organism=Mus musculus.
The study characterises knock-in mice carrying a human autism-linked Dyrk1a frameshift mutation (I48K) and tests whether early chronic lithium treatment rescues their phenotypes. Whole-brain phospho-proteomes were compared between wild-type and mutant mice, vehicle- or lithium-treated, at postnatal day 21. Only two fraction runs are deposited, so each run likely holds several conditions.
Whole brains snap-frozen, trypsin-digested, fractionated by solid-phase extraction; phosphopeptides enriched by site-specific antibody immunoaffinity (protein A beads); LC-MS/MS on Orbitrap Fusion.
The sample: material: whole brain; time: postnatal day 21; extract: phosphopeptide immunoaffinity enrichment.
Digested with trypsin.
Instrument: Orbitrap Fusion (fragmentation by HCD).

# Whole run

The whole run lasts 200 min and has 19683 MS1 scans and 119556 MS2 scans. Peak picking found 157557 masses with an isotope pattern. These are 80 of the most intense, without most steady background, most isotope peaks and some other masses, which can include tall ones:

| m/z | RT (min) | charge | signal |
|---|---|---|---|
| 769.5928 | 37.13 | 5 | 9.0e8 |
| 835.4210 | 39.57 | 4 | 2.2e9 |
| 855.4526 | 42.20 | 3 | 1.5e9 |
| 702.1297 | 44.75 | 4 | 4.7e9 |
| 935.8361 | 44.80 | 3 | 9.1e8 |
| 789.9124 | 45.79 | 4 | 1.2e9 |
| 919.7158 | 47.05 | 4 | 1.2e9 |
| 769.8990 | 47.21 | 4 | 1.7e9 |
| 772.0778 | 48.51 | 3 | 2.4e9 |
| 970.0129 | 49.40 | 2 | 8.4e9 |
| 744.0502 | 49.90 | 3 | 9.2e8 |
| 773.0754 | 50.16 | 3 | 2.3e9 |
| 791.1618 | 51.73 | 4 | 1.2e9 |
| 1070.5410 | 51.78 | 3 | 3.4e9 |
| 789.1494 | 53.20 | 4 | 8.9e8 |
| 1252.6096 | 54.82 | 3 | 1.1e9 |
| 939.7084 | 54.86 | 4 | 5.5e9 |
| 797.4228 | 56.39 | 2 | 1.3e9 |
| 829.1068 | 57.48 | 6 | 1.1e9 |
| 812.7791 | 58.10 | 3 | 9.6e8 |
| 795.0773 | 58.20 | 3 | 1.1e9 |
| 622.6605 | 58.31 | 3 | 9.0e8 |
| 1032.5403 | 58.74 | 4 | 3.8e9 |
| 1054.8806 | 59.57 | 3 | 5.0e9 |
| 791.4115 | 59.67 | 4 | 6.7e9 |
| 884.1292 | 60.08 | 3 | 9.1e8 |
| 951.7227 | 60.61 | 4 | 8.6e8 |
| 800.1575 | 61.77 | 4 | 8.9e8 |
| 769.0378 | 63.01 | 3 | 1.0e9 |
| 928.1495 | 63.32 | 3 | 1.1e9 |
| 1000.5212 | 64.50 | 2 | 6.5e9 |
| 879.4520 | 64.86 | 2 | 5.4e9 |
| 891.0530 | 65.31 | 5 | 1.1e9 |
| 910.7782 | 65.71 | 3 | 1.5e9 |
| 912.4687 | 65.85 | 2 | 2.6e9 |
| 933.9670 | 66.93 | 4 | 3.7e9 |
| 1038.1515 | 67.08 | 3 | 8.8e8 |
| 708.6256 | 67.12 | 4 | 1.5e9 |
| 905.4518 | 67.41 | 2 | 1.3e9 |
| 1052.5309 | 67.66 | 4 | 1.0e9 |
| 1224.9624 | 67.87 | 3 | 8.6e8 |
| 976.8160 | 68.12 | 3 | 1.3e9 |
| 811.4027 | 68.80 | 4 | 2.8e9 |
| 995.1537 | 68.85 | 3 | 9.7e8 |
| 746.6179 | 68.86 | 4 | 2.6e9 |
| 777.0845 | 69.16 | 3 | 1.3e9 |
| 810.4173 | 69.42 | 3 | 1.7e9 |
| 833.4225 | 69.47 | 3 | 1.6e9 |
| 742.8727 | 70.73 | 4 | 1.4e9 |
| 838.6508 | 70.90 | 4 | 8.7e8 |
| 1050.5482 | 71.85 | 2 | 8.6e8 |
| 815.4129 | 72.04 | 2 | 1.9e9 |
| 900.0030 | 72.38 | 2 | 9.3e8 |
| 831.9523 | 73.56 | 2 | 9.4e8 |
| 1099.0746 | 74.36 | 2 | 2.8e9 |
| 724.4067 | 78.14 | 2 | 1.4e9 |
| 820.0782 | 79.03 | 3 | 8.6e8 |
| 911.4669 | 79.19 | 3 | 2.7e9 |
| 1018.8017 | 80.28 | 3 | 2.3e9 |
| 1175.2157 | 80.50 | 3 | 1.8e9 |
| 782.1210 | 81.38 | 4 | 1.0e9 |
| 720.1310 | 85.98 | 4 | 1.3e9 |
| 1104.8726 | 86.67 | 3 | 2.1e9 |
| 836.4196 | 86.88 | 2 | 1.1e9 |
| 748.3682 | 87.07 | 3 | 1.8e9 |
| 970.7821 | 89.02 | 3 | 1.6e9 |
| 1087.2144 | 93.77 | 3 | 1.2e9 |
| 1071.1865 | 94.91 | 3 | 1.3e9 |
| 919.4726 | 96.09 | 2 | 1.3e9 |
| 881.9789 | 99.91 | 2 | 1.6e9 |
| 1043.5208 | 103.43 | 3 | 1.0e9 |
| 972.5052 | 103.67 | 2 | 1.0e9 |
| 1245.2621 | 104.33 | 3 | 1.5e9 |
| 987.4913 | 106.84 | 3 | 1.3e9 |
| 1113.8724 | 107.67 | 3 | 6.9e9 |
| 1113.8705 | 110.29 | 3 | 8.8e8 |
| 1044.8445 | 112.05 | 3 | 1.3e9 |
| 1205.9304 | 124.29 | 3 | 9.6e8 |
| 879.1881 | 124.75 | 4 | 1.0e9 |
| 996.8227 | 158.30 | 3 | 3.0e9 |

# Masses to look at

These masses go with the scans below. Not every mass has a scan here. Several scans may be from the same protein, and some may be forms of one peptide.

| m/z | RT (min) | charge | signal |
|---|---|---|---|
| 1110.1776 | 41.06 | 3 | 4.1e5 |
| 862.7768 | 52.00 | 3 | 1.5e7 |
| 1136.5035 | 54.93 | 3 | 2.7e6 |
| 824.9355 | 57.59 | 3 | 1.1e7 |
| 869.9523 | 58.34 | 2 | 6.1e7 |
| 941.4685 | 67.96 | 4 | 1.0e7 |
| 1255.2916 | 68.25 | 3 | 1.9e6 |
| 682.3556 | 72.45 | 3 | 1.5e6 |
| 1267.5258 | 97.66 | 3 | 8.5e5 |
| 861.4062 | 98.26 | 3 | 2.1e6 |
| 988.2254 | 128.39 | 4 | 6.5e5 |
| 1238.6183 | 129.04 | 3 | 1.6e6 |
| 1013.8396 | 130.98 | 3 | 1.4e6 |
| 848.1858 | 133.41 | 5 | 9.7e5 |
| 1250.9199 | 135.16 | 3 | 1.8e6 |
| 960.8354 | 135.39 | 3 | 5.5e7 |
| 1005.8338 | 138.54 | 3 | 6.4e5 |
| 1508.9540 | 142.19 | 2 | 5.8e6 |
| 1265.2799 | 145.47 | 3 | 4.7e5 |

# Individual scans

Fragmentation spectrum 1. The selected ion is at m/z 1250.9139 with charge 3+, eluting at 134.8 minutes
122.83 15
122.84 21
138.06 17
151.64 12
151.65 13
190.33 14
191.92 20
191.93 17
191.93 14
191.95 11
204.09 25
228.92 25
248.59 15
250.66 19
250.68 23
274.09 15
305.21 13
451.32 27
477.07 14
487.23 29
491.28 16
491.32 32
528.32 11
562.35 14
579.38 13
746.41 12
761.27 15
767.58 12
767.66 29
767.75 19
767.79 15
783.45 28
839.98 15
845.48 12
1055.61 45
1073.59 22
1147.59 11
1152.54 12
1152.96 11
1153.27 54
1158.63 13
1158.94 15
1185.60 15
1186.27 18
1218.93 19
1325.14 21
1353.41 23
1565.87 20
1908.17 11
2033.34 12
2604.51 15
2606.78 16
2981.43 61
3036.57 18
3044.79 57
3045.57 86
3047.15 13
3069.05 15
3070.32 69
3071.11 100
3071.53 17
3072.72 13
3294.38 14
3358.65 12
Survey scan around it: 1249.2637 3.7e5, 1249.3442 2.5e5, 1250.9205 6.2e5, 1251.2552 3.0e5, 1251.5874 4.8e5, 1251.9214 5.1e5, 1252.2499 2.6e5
Leading candidate: [TMTpro]-SERS[Phospho]GS[Phospho]LS[Phospho]PC[Carbamidomethyl]PPGDTLPWNLPLHEQK[TMTpro], possible; or [TMTpro]-S[Phospho]ERSGS[Phospho]LS[Phospho]PC[Carbamidomethyl]PPGDTLPWNLPLHEQK[TMTpro], unlikely; or [TMTpro]-S[Phospho]ERS[Phospho]GSLS[Phospho]PC[Carbamidomethyl]PPGDTLPWNLPLHEQK[TMTpro], unlikely
These differ only in where the modification sits.
Protein: Microtubule-actin cross-linking factor 1, isoforms 1/2/3/4 (Macf1, Q9QXZ0), if the peptide is right
Explained peaks for the first candidate: y1+ = 451.32; y2+ = 579.38; y4+ = 845.48; y6+ = 1055.61; y6++ = 528.32; y10+ = 1565.87; y10++ = 783.45; y11++ = 839.98; y16++ = 1073.59; y2-NH3+ = 562.35; b4-H3PO4+ = 746.41; whole tag = 305.21

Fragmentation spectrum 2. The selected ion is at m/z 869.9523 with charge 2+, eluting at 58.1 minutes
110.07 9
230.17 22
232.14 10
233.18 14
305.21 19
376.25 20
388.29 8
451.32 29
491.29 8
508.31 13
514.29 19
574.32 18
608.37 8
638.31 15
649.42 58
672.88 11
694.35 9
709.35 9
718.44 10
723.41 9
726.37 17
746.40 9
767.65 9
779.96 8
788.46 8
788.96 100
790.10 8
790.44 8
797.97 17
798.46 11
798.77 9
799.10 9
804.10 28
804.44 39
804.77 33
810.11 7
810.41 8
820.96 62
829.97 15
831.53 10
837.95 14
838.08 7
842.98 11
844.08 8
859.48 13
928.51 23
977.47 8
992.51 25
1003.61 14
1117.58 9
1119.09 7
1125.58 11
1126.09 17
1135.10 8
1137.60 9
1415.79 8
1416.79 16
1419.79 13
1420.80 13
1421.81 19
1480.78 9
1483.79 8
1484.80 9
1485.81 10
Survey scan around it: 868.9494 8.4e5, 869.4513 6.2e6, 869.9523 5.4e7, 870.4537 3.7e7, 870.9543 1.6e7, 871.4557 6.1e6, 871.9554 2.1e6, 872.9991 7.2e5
Leading candidate: [TMTpro]-AM[Oxidation]DATLS[Phospho]PTK[TMTpro], confident
Protein: Microtubule-actin cross-linking factor 1, isoforms 1/2/3/4 (Macf1, Q9QXZ0)
Explained peaks: y1+ = 451.32; y3+ = 649.42; b1+ = 376.25; b3+ = 638.31; b4+ = 709.35; b5+ = 810.41; y4-H3PO4+ = 718.44; y5-H3PO4+ = 831.53; y7-H3PO4+ = 1003.61; b3-CH4SO+ = 574.32; b5-CH4SO+ = 746.40; b6-CH4SO+ = 859.48; b7-H3PO4+ = 992.51; p-H3PO4++ = 820.96; p-CH4SO++ = 837.95; whole tag = 305.21

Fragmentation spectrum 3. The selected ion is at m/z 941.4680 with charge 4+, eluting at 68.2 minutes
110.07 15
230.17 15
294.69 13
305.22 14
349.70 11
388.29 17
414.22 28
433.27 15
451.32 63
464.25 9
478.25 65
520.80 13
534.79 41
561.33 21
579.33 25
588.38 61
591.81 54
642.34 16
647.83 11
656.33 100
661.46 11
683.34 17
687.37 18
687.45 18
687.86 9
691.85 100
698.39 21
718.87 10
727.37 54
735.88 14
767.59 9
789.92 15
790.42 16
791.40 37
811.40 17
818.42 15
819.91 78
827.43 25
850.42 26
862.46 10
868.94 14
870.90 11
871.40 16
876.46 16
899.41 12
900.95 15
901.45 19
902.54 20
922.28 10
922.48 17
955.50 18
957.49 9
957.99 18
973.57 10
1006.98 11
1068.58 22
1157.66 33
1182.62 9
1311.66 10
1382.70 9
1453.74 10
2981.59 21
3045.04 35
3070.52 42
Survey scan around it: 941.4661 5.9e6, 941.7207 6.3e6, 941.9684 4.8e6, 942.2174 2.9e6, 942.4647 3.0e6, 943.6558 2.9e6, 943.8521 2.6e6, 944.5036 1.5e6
Leading candidate: [TMTpro]-QQHEQLNEAAQGILTGPGDM[Oxidation]S[Phospho]PSASQVHK[TMTpro], confident
Protein: Microtubule-actin cross-linking factor 1, isoforms 1/2/3/4 (Macf1, Q9QXZ0)
Explained peaks: y1+ = 451.32; y2+ = 588.38; y2++ = 294.69; y3+ = 687.45; y5+ = 902.54; y6+ = 973.57; y8+ = 1157.66; y8++ = 579.33; y13++ = 870.90; y14++ = 899.41; b1+ = 433.27; b2+ = 561.33; b3+ = 698.39; b3++ = 349.70; b4+ = 827.43; b4++ = 414.22; b5+ = 955.50; b5++ = 478.25; b6+ = 1068.58; b6++ = 534.79; b7+ = 1182.62; b7++ = 591.81; b8+ = 1311.66; b8++ = 656.33; b9+ = 1382.70; b9++ = 691.85; b10+ = 1453.74; b10++ = 727.37; b11++ = 791.40; b12++ = 819.91; b13++ = 876.46; y14-H3PO4++ = 850.42; y15-H3PO4++ = 900.95; y16-H3PO4++ = 957.49; b8-NH3++ = 647.83; b9-NH3++ = 683.34; b12-NH3++ = 811.40; Imm-H = 110.07; whole tag = 305.22; y13++ 13C = 871.40; y15-H3PO4++ 13C = 901.45; y16-H3PO4++ 13C = 957.99

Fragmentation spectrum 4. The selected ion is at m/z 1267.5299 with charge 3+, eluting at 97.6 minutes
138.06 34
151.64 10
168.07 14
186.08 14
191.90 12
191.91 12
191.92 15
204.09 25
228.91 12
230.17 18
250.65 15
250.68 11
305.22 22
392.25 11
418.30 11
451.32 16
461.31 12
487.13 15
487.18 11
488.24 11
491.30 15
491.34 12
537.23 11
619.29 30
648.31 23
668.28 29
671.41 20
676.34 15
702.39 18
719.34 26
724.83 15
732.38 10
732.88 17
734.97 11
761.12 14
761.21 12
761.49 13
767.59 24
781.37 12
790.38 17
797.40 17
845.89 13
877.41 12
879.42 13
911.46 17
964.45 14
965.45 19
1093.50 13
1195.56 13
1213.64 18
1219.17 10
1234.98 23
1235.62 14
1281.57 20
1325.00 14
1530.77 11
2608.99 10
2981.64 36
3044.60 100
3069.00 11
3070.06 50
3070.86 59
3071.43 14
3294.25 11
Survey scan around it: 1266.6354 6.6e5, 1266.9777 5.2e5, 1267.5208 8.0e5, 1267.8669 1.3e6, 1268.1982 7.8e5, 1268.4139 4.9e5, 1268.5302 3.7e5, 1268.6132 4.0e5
Leading candidate: [TMTpro]-RGS[Phospho]DASDFDLLETQSAC[Carbamidomethyl]S[Phospho]DTSESSAAGGQGSSR, unlikely; or [TMTpro]-RGS[Phospho]DASDFDLLETQS[Phospho]AC[Carbamidomethyl]SDTSESSAAGGQGSSR, unlikely; or [TMTpro]-RGSDAS[Phospho]DFDLLETQSAC[Carbamidomethyl]S[Phospho]DTSESSAAGGQGSSR, unlikely; or [TMTpro]-RGSDAS[Phospho]DFDLLETQS[Phospho]AC[Carbamidomethyl]SDTSESSAAGGQGSSR, unlikely
These differ only in where the modification sits.
Protein: Microtubule-actin cross-linking factor 1, isoforms 1/2/3/4 (Macf1, Q9QXZ0), if the peptide is right
Explained peaks for the first candidate: y7+ = 648.31; y8+ = 719.34; y9+ = 790.38; y10+ = 877.41; y11+ = 964.45; y12+ = 1093.50; y14+ = 1281.57; b1+ = 461.31; b7++ = 537.23; b9++ = 668.28; b10++ = 724.83; b11++ = 781.37; b12++ = 845.89; b4-H3PO4+ = 702.39; b7-H3PO4++ = 488.24; b9-H3PO4++ = 619.29; b11-H3PO4++ = 732.38; b14-H3PO4++ = 911.46; whole tag = 305.22; b11-H3PO4++ 13C = 732.88

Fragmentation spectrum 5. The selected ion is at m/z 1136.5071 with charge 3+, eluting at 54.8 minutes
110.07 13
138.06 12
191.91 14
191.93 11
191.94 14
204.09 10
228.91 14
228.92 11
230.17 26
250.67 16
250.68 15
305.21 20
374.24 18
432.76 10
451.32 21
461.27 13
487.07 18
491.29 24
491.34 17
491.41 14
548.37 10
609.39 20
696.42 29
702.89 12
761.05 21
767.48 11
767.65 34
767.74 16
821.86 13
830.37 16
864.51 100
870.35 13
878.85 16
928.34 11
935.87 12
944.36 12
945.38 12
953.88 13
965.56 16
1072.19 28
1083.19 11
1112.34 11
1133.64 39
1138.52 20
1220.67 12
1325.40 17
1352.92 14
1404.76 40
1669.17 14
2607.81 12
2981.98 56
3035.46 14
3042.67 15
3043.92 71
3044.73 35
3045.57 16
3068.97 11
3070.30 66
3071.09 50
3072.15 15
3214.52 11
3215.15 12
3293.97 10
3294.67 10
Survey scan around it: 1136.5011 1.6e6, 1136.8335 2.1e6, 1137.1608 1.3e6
Leading candidate: [TMTpro]-S[Phospho]SSS[Phospho]ASQSNHSC[Carbamidomethyl]TSMPSSPATPASGTK[TMTpro], unlikely; or [TMTpro]-S[Phospho]SSSAS[Phospho]QSNHSC[Carbamidomethyl]TSMPSSPATPASGTK[TMTpro], unlikely; or [TMTpro]-S[Phospho]SS[Phospho]SASQSNHSC[Carbamidomethyl]TSMPSSPATPASGTK[TMTpro], unlikely; or [TMTpro]-S[Phospho]SSSASQS[Phospho]NHSC[Carbamidomethyl]TSMPSSPATPASGTK[TMTpro], unlikely
These differ only in where the modification sits.
Protein: Microtubule-actin cross-linking factor 1, isoforms 1/2/3/4 (Macf1, Q9QXZ0), if the peptide is right
Explained peaks for the first candidate: y1+ = 451.32; y3+ = 609.39; y4+ = 696.42; y6+ = 864.51; y6++ = 432.76; y7+ = 965.56; y9+ = 1133.64; y10+ = 1220.67; y12+ = 1404.76; y12++ = 702.89; b2-H3PO4+ = 461.27; b14-NH3++ = 928.34; Imm-H = 110.07; whole tag = 305.21

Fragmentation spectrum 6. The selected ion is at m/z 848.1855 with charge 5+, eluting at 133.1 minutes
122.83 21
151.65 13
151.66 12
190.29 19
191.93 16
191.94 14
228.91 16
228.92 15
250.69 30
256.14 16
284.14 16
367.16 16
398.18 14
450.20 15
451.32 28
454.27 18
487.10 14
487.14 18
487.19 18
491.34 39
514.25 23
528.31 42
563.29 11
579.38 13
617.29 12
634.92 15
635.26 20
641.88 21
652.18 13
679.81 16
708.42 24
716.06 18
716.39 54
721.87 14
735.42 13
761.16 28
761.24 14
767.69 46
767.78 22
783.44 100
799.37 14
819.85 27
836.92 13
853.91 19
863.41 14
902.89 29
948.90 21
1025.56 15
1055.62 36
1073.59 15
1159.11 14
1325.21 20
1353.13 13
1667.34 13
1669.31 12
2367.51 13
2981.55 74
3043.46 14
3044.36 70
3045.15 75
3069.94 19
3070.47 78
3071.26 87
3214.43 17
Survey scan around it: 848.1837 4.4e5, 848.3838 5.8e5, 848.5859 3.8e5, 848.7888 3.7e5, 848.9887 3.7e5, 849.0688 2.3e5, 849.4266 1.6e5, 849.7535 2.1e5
Leading candidate: [TMTpro]-SY[Phospho]RS[Phospho]ERSGS[Phospho]LS[Phospho]PC[Carbamidomethyl]PPGDTLPWNLPLHEQK[TMTpro], unlikely; or [TMTpro]-SYRS[Phospho]ERS[Phospho]GS[Phospho]LS[Phospho]PC[Carbamidomethyl]PPGDTLPWNLPLHEQK[TMTpro], unlikely; or [TMTpro]-SY[Phospho]RS[Phospho]ERS[Phospho]GSLS[Phospho]PC[Carbamidomethyl]PPGDTLPWNLPLHEQK[TMTpro], unlikely; or [TMTpro]-S[Phospho]YRSERS[Phospho]GS[Phospho]LS[Phospho]PC[Carbamidomethyl]PPGDTLPWNLPLHEQK[TMTpro], unlikely
These differ only in where the modification sits.
Protein: Microtubule-actin cross-linking factor 1, isoforms 1/2/3/4 (Macf1, Q9QXZ0), if the peptide is right
Explained peaks for the first candidate: y1+ = 451.32; y2+ = 579.38; y3+ = 708.42; y6+ = 1055.62; y6++ = 528.31; y8++ = 641.88; y10++ = 783.44; y16++ = 1073.59; y16+++ = 716.06

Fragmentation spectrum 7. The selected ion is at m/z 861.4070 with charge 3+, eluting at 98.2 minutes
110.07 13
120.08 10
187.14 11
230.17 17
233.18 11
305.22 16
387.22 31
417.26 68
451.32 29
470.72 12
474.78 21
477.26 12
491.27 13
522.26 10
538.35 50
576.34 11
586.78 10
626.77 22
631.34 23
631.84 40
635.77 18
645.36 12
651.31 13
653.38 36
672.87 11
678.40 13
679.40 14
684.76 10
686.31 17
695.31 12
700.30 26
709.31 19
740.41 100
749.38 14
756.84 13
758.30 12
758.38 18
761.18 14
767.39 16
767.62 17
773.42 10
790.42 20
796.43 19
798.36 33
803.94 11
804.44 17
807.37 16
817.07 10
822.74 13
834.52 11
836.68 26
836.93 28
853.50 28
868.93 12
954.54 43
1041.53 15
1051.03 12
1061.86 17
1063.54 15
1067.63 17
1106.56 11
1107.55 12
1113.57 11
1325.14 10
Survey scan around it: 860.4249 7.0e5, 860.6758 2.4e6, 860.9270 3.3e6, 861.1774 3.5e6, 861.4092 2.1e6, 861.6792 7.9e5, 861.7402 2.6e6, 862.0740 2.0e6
Leading candidate: [TMTpro]-RDS[Phospho]QS[Phospho]SNEFLTISDSK[TMTpro], probable
Protein: BMP-2-inducible protein kinase (Bmp2k, Q91Z96)
Explained peaks: y1+ = 451.32; y2+ = 538.35; y3+ = 653.38; y4+ = 740.41; y5+ = 853.50; y6+ = 954.54; y7+ = 1067.63; b2+ = 576.34; b8++ = 684.76; b9++ = 758.30; b3-H3PO4+ = 645.36; b4-H3PO4+ = 773.42; b4-H3PO4++ = 387.22; b5-H3PO4++ = 470.72; b8-H3PO4++ = 635.77; b9-H3PO4++ = 709.31; Imm-F = 120.08; whole tag = 305.22

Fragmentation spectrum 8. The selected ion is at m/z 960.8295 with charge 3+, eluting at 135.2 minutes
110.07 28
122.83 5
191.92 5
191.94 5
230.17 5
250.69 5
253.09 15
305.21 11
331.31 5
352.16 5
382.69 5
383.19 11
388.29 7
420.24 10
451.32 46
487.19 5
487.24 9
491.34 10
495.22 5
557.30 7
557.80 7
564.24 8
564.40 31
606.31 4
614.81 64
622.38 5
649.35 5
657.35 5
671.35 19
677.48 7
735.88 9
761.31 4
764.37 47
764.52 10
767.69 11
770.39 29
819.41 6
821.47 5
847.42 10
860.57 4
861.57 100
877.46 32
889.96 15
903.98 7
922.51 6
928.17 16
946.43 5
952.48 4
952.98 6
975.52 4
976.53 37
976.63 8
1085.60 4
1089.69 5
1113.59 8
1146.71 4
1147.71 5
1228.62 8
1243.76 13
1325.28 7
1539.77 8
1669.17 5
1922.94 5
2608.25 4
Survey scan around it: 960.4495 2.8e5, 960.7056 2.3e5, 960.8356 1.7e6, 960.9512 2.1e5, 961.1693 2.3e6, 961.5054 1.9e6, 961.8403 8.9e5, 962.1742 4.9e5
Leading candidate: [TMTpro]-DTQDIVHDLES[Phospho]PGIDPSIIK[TMTpro], confident
Protein: Microtubule-actin cross-linking factor 1, isoforms 1/2/3/4 (Macf1, Q9QXZ0)
Explained peaks: y1+ = 451.32; y2+ = 564.40; y3+ = 677.48; y4+ = 764.52; y5+ = 861.57; y7+ = 1089.69; y8+ = 1146.71; y9+ = 1243.76; y9++ = 622.38; b1+ = 420.24; b3+ = 649.35; b4+ = 764.37; b5+ = 877.46; b6+ = 976.53; b7+ = 1113.59; b7++ = 557.30; b8+ = 1228.62; b8++ = 614.81; b9++ = 671.35; b10++ = 735.88; b11-H3PO4++ = 770.39; b13-H3PO4++ = 847.42; a7+ = 1085.60; p-H3PO4+++ = 928.17; int(HD) = 253.09; int(VHD) = 352.16; int(PGID) = 383.19; int(HDLE) = 495.22; Imm-H = 110.07; whole tag = 305.21; b7++ 13C = 557.80; y8+ 13C = 1147.71

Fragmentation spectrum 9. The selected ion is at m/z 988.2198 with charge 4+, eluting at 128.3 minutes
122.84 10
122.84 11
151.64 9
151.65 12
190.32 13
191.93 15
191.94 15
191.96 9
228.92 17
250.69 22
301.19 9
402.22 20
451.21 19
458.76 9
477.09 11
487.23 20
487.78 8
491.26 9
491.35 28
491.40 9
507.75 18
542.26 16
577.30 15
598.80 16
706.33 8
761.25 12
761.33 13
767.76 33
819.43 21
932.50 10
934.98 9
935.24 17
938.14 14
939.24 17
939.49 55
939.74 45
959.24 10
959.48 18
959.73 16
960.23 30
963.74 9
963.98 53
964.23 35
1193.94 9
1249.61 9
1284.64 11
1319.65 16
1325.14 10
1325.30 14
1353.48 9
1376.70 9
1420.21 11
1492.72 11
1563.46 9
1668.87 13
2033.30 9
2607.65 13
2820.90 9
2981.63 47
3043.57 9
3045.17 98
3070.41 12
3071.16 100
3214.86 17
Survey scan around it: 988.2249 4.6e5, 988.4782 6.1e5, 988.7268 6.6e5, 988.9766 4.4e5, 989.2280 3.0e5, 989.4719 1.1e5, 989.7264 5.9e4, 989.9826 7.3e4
Leading candidate: [TMTpro]-RAS[Phospho]SDLS[Phospho]IASSEEDK[TMTpro]LSQNAC[Carbamidomethyl]ILESVSER, likely; or [TMTpro]-RASS[Phospho]DLS[Phospho]IASSEEDK[TMTpro]LSQNAC[Carbamidomethyl]ILESVSER, unlikely
These differ only in where the modification sits.
Protein: STE20-like serine/threonine-protein kinase (Slk, O54988)
Explained peaks for the first candidate: y5+ = 577.30; y6+ = 706.33; y7+ = 819.43; y8+ = 932.50; y13+ = 1492.72; y19++ = 1249.61; b5++ = 451.21; b6++ = 507.75; y20-NH3++ = 1284.64; y21-H2O++ = 1319.65; y22-NH3++ = 1376.70; b3-H3PO4++ = 301.19; b5-H3PO4++ = 402.22; b6-H3PO4++ = 458.76; b7-H3PO4++ = 542.26; b8-H3PO4++ = 598.80; b11-H2O++ = 761.33; p-H3PO4++++ = 963.74

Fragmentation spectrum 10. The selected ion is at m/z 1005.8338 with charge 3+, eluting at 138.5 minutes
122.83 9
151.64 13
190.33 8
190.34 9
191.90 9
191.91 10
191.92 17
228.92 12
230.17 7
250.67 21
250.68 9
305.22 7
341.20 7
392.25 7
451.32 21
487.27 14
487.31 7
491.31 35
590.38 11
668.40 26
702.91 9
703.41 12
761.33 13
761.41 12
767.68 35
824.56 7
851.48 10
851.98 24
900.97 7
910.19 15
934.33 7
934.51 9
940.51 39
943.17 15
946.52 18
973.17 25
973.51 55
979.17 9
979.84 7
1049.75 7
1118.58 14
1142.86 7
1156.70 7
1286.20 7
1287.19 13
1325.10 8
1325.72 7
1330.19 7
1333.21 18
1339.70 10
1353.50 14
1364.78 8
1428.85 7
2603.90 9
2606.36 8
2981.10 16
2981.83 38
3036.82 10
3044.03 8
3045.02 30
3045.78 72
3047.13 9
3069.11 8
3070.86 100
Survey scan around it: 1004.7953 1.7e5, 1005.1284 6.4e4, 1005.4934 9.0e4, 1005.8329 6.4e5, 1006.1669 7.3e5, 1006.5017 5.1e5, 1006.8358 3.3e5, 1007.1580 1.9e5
Leading candidate: [TMTpro]-SVVGIEC[Carbamidomethyl]S[Phospho]PAES[Phospho]PERELFLK[TMTpro], probable
Protein: Microtubule-actin cross-linking factor 1, isoforms 1/2/3/4 (Macf1, Q9QXZ0)
Explained peaks: y1+ = 451.32; y4+ = 824.56; y8++ = 668.40; b1+ = 392.25; b2+ = 491.31; b3+ = 590.38; y9-H3PO4++ = 702.91; y12-H3PO4++ = 851.48; b8-H3PO4+ = 1118.58; p-H3PO4+++ = 973.17; whole tag = 305.22; y9-H3PO4++ 13C = 703.41; p-H3PO4+++ 13C = 973.51

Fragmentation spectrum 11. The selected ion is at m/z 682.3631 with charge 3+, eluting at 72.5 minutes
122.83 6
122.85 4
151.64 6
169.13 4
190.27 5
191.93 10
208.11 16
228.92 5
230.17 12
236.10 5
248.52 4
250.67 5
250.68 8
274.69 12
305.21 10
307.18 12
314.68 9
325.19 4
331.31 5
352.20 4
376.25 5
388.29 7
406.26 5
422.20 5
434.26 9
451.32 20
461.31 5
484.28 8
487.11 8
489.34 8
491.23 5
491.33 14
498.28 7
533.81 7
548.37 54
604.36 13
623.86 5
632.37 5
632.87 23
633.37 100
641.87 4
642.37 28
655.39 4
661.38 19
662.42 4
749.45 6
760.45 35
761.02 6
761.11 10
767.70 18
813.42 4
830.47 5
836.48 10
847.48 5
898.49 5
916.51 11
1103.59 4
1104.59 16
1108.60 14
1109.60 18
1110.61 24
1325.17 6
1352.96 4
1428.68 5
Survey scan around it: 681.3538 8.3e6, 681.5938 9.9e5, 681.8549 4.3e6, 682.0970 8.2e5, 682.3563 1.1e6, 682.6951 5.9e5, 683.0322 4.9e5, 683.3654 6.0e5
Leading candidate: [TMTpro]-ALNGVSS[Phospho]PVSSNPK[TMTpro], likely; or [TMTpro]-ALNGVS[Phospho]SPVSSNPK[TMTpro], unlikely
These differ only in where the modification sits.
Protein: Protein phosphatase 1 regulatory subunit 12C (Ppp1r12c, Q3UMT1)
Explained peaks for the first candidate: y1+ = 451.32; y2+ = 548.37; y2++ = 274.69; y3+ = 662.42; y4+ = 749.45; y5+ = 836.48; b1+ = 376.25; b2+ = 489.34; whole tag = 305.21

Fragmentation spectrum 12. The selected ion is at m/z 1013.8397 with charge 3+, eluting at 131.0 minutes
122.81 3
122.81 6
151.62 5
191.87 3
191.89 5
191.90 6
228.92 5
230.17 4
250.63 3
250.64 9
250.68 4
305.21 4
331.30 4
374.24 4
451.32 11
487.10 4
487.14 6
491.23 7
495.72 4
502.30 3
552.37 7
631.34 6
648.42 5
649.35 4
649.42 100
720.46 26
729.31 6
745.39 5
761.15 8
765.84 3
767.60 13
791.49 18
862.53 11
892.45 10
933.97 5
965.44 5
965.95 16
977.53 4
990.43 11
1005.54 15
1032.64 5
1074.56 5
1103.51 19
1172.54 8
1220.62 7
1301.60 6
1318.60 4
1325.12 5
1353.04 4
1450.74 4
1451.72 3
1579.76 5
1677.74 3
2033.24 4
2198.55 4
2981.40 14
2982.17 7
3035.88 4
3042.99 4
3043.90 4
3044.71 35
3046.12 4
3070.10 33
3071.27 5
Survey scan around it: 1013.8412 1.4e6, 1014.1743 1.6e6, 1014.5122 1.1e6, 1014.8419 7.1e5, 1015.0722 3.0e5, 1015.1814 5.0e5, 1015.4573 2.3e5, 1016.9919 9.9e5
Leading candidate: [TMTpro]-S[Phospho]QEGGFLSQTEEC[Carbamidomethyl]GLGLAAAPTK[TMTpro], confident
Protein: Pannexin-2 (Panx2, Q6IMP4)
Explained peaks: y1+ = 451.32; y2+ = 552.37; y3+ = 649.42; y4+ = 720.46; y5+ = 791.49; y6+ = 862.53; y8+ = 1032.64; y21++ = 1220.62; b3+ = 729.31; b6+ = 990.43; b7+ = 1103.51; b9+ = 1318.60; b12+ = 1677.74; b2-H3PO4+ = 502.30; b3-H3PO4+ = 631.34; b5-H3PO4+ = 745.39; b6-H3PO4+ = 892.45; b7-H3PO4+ = 1005.54; b8-H2O+ = 1172.54; b12-H3PO4+ = 1579.76; whole tag = 305.21

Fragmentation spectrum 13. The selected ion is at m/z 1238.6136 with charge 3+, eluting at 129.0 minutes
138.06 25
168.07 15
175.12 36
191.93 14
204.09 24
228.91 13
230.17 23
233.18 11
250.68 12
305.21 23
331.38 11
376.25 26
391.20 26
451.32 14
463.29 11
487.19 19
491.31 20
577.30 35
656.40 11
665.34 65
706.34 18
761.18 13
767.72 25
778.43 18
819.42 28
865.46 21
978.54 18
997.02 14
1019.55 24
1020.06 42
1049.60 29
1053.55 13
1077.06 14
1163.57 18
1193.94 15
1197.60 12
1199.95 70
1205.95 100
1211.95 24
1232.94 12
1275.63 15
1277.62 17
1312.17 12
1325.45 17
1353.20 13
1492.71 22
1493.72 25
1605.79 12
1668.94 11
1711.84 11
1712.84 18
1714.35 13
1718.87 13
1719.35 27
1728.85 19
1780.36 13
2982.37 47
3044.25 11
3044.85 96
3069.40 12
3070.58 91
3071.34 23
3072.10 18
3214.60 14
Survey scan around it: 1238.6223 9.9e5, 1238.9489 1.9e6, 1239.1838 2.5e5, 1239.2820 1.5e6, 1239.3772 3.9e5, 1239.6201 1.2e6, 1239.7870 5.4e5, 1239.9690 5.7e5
Leading candidate: [TMTpro]-ASSDLSIAS[Phospho]SEEDK[TMTpro]LSQNAC[Carbamidomethyl]ILESVSER, possible; or [TMTpro]-ASSDLSIASS[Phospho]EEDK[TMTpro]LSQNAC[Carbamidomethyl]ILESVSER, possible
These differ only in where the modification sits.
Protein: STE20-like serine/threonine-protein kinase (Slk, O54988)
Explained peaks for the first candidate: y1+ = 175.12; y3+ = 391.20; y5+ = 577.30; y6+ = 706.34; y7+ = 819.42; y10+ = 1163.57; y11+ = 1277.62; y13+ = 1492.71; y14+ = 1605.79; y15++ = 1019.55; y16++ = 1077.06; b1+ = 376.25; b2+ = 463.29; b4+ = 665.34; b5+ = 778.43; b6+ = 865.46; b7+ = 978.54; y18-NH3++ = 1197.60; p-H3PO4+++ = 1205.95; p-NH3+++ = 1232.94; whole tag = 305.21; y15++ 13C = 1020.06; y13+ 13C = 1493.72

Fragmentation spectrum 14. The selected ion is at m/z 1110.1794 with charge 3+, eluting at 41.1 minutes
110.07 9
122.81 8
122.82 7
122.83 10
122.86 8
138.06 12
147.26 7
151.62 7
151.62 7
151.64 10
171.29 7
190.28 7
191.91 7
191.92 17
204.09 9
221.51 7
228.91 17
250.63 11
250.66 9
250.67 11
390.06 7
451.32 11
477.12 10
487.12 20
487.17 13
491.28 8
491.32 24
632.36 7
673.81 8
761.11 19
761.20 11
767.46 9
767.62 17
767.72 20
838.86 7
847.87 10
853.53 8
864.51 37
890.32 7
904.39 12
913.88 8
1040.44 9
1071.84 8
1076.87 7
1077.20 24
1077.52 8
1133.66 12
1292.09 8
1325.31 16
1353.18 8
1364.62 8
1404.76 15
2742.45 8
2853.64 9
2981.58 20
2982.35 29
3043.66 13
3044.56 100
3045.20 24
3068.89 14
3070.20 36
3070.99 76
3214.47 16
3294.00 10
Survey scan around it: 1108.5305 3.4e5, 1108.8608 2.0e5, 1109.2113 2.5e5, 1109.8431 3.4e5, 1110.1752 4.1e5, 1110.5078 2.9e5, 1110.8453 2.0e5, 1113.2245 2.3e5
Leading candidate: [TMTpro]-SSSS[Phospho]ASQSNHSC[Carbamidomethyl]TSMPSSPATPASGTK[TMTpro] at M+1, unlikely; or [TMTpro]-SSS[Phospho]SASQSNHSC[Carbamidomethyl]TSMPSSPATPASGTK[TMTpro] at M+1, unlikely; or [TMTpro]-S[Phospho]SSSASQSNHSC[Carbamidomethyl]TSMPSSPATPASGTK[TMTpro] at M+1, unlikely; or [TMTpro]-SS[Phospho]SSASQSNHSC[Carbamidomethyl]TSMPSSPATPASGTK[TMTpro] at M+1, unlikely
These differ only in where the modification sits.
Protein: Microtubule-actin cross-linking factor 1, isoforms 1/2/3/4 (Macf1, Q9QXZ0), if the peptide is right
Explained peaks for the first candidate: y1+ = 451.32; y5+ = 767.46; y6+ = 864.51; y9+ = 1133.66; y12+ = 1404.76; b11-H3PO4++ = 673.81; b14-H3PO4++ = 847.87; Imm-H = 110.07

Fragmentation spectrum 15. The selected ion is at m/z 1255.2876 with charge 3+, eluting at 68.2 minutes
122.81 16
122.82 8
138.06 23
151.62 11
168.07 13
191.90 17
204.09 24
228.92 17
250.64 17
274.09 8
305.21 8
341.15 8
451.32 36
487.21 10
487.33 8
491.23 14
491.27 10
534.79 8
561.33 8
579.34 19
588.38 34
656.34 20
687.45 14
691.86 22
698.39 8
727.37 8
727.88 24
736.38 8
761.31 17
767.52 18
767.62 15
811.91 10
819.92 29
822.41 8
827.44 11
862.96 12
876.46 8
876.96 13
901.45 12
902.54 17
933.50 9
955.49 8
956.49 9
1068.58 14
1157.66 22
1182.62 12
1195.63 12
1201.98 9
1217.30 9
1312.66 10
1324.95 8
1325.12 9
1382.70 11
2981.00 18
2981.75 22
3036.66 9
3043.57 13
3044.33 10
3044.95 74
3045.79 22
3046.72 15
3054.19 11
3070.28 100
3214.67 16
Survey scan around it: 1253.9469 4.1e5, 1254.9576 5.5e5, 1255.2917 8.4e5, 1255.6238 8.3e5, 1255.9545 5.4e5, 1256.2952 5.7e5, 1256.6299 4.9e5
Leading candidate: [TMTpro]-QQHEQLNEAAQGILTGPGDM[Oxidation]S[Phospho]PSASQVHK[TMTpro] at M+1, probable; or [TMTpro]-QQHEQLNEAAQGILT[Phospho]GPGDM[Oxidation]SPSASQVHK[TMTpro] at M+1, unlikely
These differ only in where the modification sits.
Protein: Microtubule-actin cross-linking factor 1, isoforms 1/2/3/4 (Macf1, Q9QXZ0)
Explained peaks for the first candidate: y1+ = 451.32; y2+ = 588.38; y3+ = 687.45; y5+ = 902.54; y8+ = 1157.66; y8++ = 579.34; b2+ = 561.33; b3+ = 698.39; b4+ = 827.44; b5+ = 955.49; b6+ = 1068.58; b6++ = 534.79; b7+ = 1182.62; b8++ = 656.34; b9+ = 1382.70; b9++ = 691.86; b10++ = 727.37; b12++ = 819.92; b13++ = 876.46; whole tag = 305.21; b10++ 13C = 727.88; b13++ 13C = 876.96; b5+ 13C = 956.49

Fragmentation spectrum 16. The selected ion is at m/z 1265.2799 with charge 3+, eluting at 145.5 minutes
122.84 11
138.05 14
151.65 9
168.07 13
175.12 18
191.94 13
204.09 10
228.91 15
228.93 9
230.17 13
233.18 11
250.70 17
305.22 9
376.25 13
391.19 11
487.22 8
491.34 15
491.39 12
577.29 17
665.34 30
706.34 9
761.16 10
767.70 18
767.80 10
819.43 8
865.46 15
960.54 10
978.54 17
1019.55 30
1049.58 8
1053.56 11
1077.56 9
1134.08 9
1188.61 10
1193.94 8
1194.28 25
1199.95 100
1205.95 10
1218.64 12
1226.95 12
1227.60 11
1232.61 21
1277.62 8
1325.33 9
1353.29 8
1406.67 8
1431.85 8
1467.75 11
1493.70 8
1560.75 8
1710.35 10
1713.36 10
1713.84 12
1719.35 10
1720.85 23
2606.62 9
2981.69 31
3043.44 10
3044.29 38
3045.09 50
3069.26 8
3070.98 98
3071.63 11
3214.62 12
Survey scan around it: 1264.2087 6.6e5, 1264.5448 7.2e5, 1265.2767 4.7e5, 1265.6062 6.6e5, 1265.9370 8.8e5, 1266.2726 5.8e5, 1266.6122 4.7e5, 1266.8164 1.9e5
Leading candidate: [TMTpro]-ASSDLSIAS[Phospho]S[Phospho]EEDK[TMTpro]LSQNAC[Carbamidomethyl]ILESVSER, likely
Protein: STE20-like serine/threonine-protein kinase (Slk, O54988), if the peptide is right
Explained peaks: y1+ = 175.12; y3+ = 391.19; y5+ = 577.29; y6+ = 706.34; y7+ = 819.43; y11+ = 1277.62; y15++ = 1019.55; b1+ = 376.25; b4+ = 665.34; b6+ = 865.46; b7+ = 978.54; b8+ = 1049.58; b7-H2O+ = 960.54; p-H3PO4+++ = 1232.61; whole tag = 305.22

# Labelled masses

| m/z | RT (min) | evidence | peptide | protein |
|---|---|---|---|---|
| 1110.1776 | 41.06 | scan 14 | [TMTpro]-SSSS[Phospho]ASQSNHSC[Carbamidomethyl]TSMPSSPATPASGTK[TMTpro] at M+1 (only a guess) | Macf1, if the peptide is right |
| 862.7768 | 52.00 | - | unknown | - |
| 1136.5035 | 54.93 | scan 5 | [TMTpro]-S[Phospho]SSS[Phospho]ASQSNHSC[Carbamidomethyl]TSMPSSPATPASGTK[TMTpro] (only a guess) | Macf1, if the peptide is right |
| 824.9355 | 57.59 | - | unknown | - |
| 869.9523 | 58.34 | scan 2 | [TMTpro]-AM[Oxidation]DATLS[Phospho]PTK[TMTpro] | Macf1 |
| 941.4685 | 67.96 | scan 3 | [TMTpro]-QQHEQLNEAAQGILTGPGDM[Oxidation]S[Phospho]PSASQVHK[TMTpro] | Macf1 |
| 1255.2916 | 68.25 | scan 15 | [TMTpro]-QQHEQLNEAAQGILTGPGDM[Oxidation]S[Phospho]PSASQVHK[TMTpro] at M+1 (site uncertain) | Macf1 |
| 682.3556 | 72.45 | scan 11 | [TMTpro]-ALNGVSS[Phospho]PVSSNPK[TMTpro] (site uncertain) | Ppp1r12c |
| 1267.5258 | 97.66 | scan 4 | [TMTpro]-RGS[Phospho]DASDFDLLETQSAC[Carbamidomethyl]S[Phospho]DTSESSAAGGQGSSR (only a guess) | Macf1, if the peptide is right |
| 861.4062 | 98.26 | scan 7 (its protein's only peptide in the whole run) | [TMTpro]-RDS[Phospho]QS[Phospho]SNEFLTISDSK[TMTpro] | Bmp2k (rests on one peptide) |
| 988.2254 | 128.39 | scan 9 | [TMTpro]-RAS[Phospho]SDLS[Phospho]IASSEEDK[TMTpro]LSQNAC[Carbamidomethyl]ILESVSER (site uncertain) | Slk |
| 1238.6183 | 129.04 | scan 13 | [TMTpro]-ASSDLSIAS[Phospho]SEEDK[TMTpro]LSQNAC[Carbamidomethyl]ILESVSER (site uncertain) | Slk |
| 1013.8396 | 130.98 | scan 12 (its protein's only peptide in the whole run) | [TMTpro]-S[Phospho]QEGGFLSQTEEC[Carbamidomethyl]GLGLAAAPTK[TMTpro] | Panx2 (rests on one peptide) |
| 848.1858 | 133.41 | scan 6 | [TMTpro]-SY[Phospho]RS[Phospho]ERSGS[Phospho]LS[Phospho]PC[Carbamidomethyl]PPGDTLPWNLPLHEQK[TMTpro] (only a guess) | Macf1, if the peptide is right |
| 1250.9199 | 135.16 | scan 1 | [TMTpro]-SERS[Phospho]GS[Phospho]LS[Phospho]PC[Carbamidomethyl]PPGDTLPWNLPLHEQK[TMTpro] (only a guess) | Macf1, if the peptide is right |
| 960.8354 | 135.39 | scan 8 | [TMTpro]-DTQDIVHDLES[Phospho]PGIDPSIIK[TMTpro] | Macf1 |
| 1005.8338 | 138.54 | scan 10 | [TMTpro]-SVVGIEC[Carbamidomethyl]S[Phospho]PAES[Phospho]PERELFLK[TMTpro] | Macf1 |
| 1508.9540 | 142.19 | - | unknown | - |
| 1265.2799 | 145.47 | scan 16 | [TMTpro]-ASSDLSIAS[Phospho]S[Phospho]EEDK[TMTpro]LSQNAC[Carbamidomethyl]ILESVSER (uncertain) | Slk, if the peptide is right |

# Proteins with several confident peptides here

- Scans 2, 3, 8, 10 and 15: 4 peptides of Microtubule-actin cross-linking factor 1, isoforms 1/2/3/4 (Macf1, Q9QXZ0). These scans cover residues 2070-2089, 4452-4461, 4591-4619 and 5978-5997 of its 7354 residues. Scans 1, 4, 5, 6 and 14 may belong here too.
- Scans 9 and 13: 2 peptides of STE20-like serine/threonine-protein kinase (Slk, O54988). These scans cover residues 338-366 of its 1233 residues. Scan 16 may belong here too.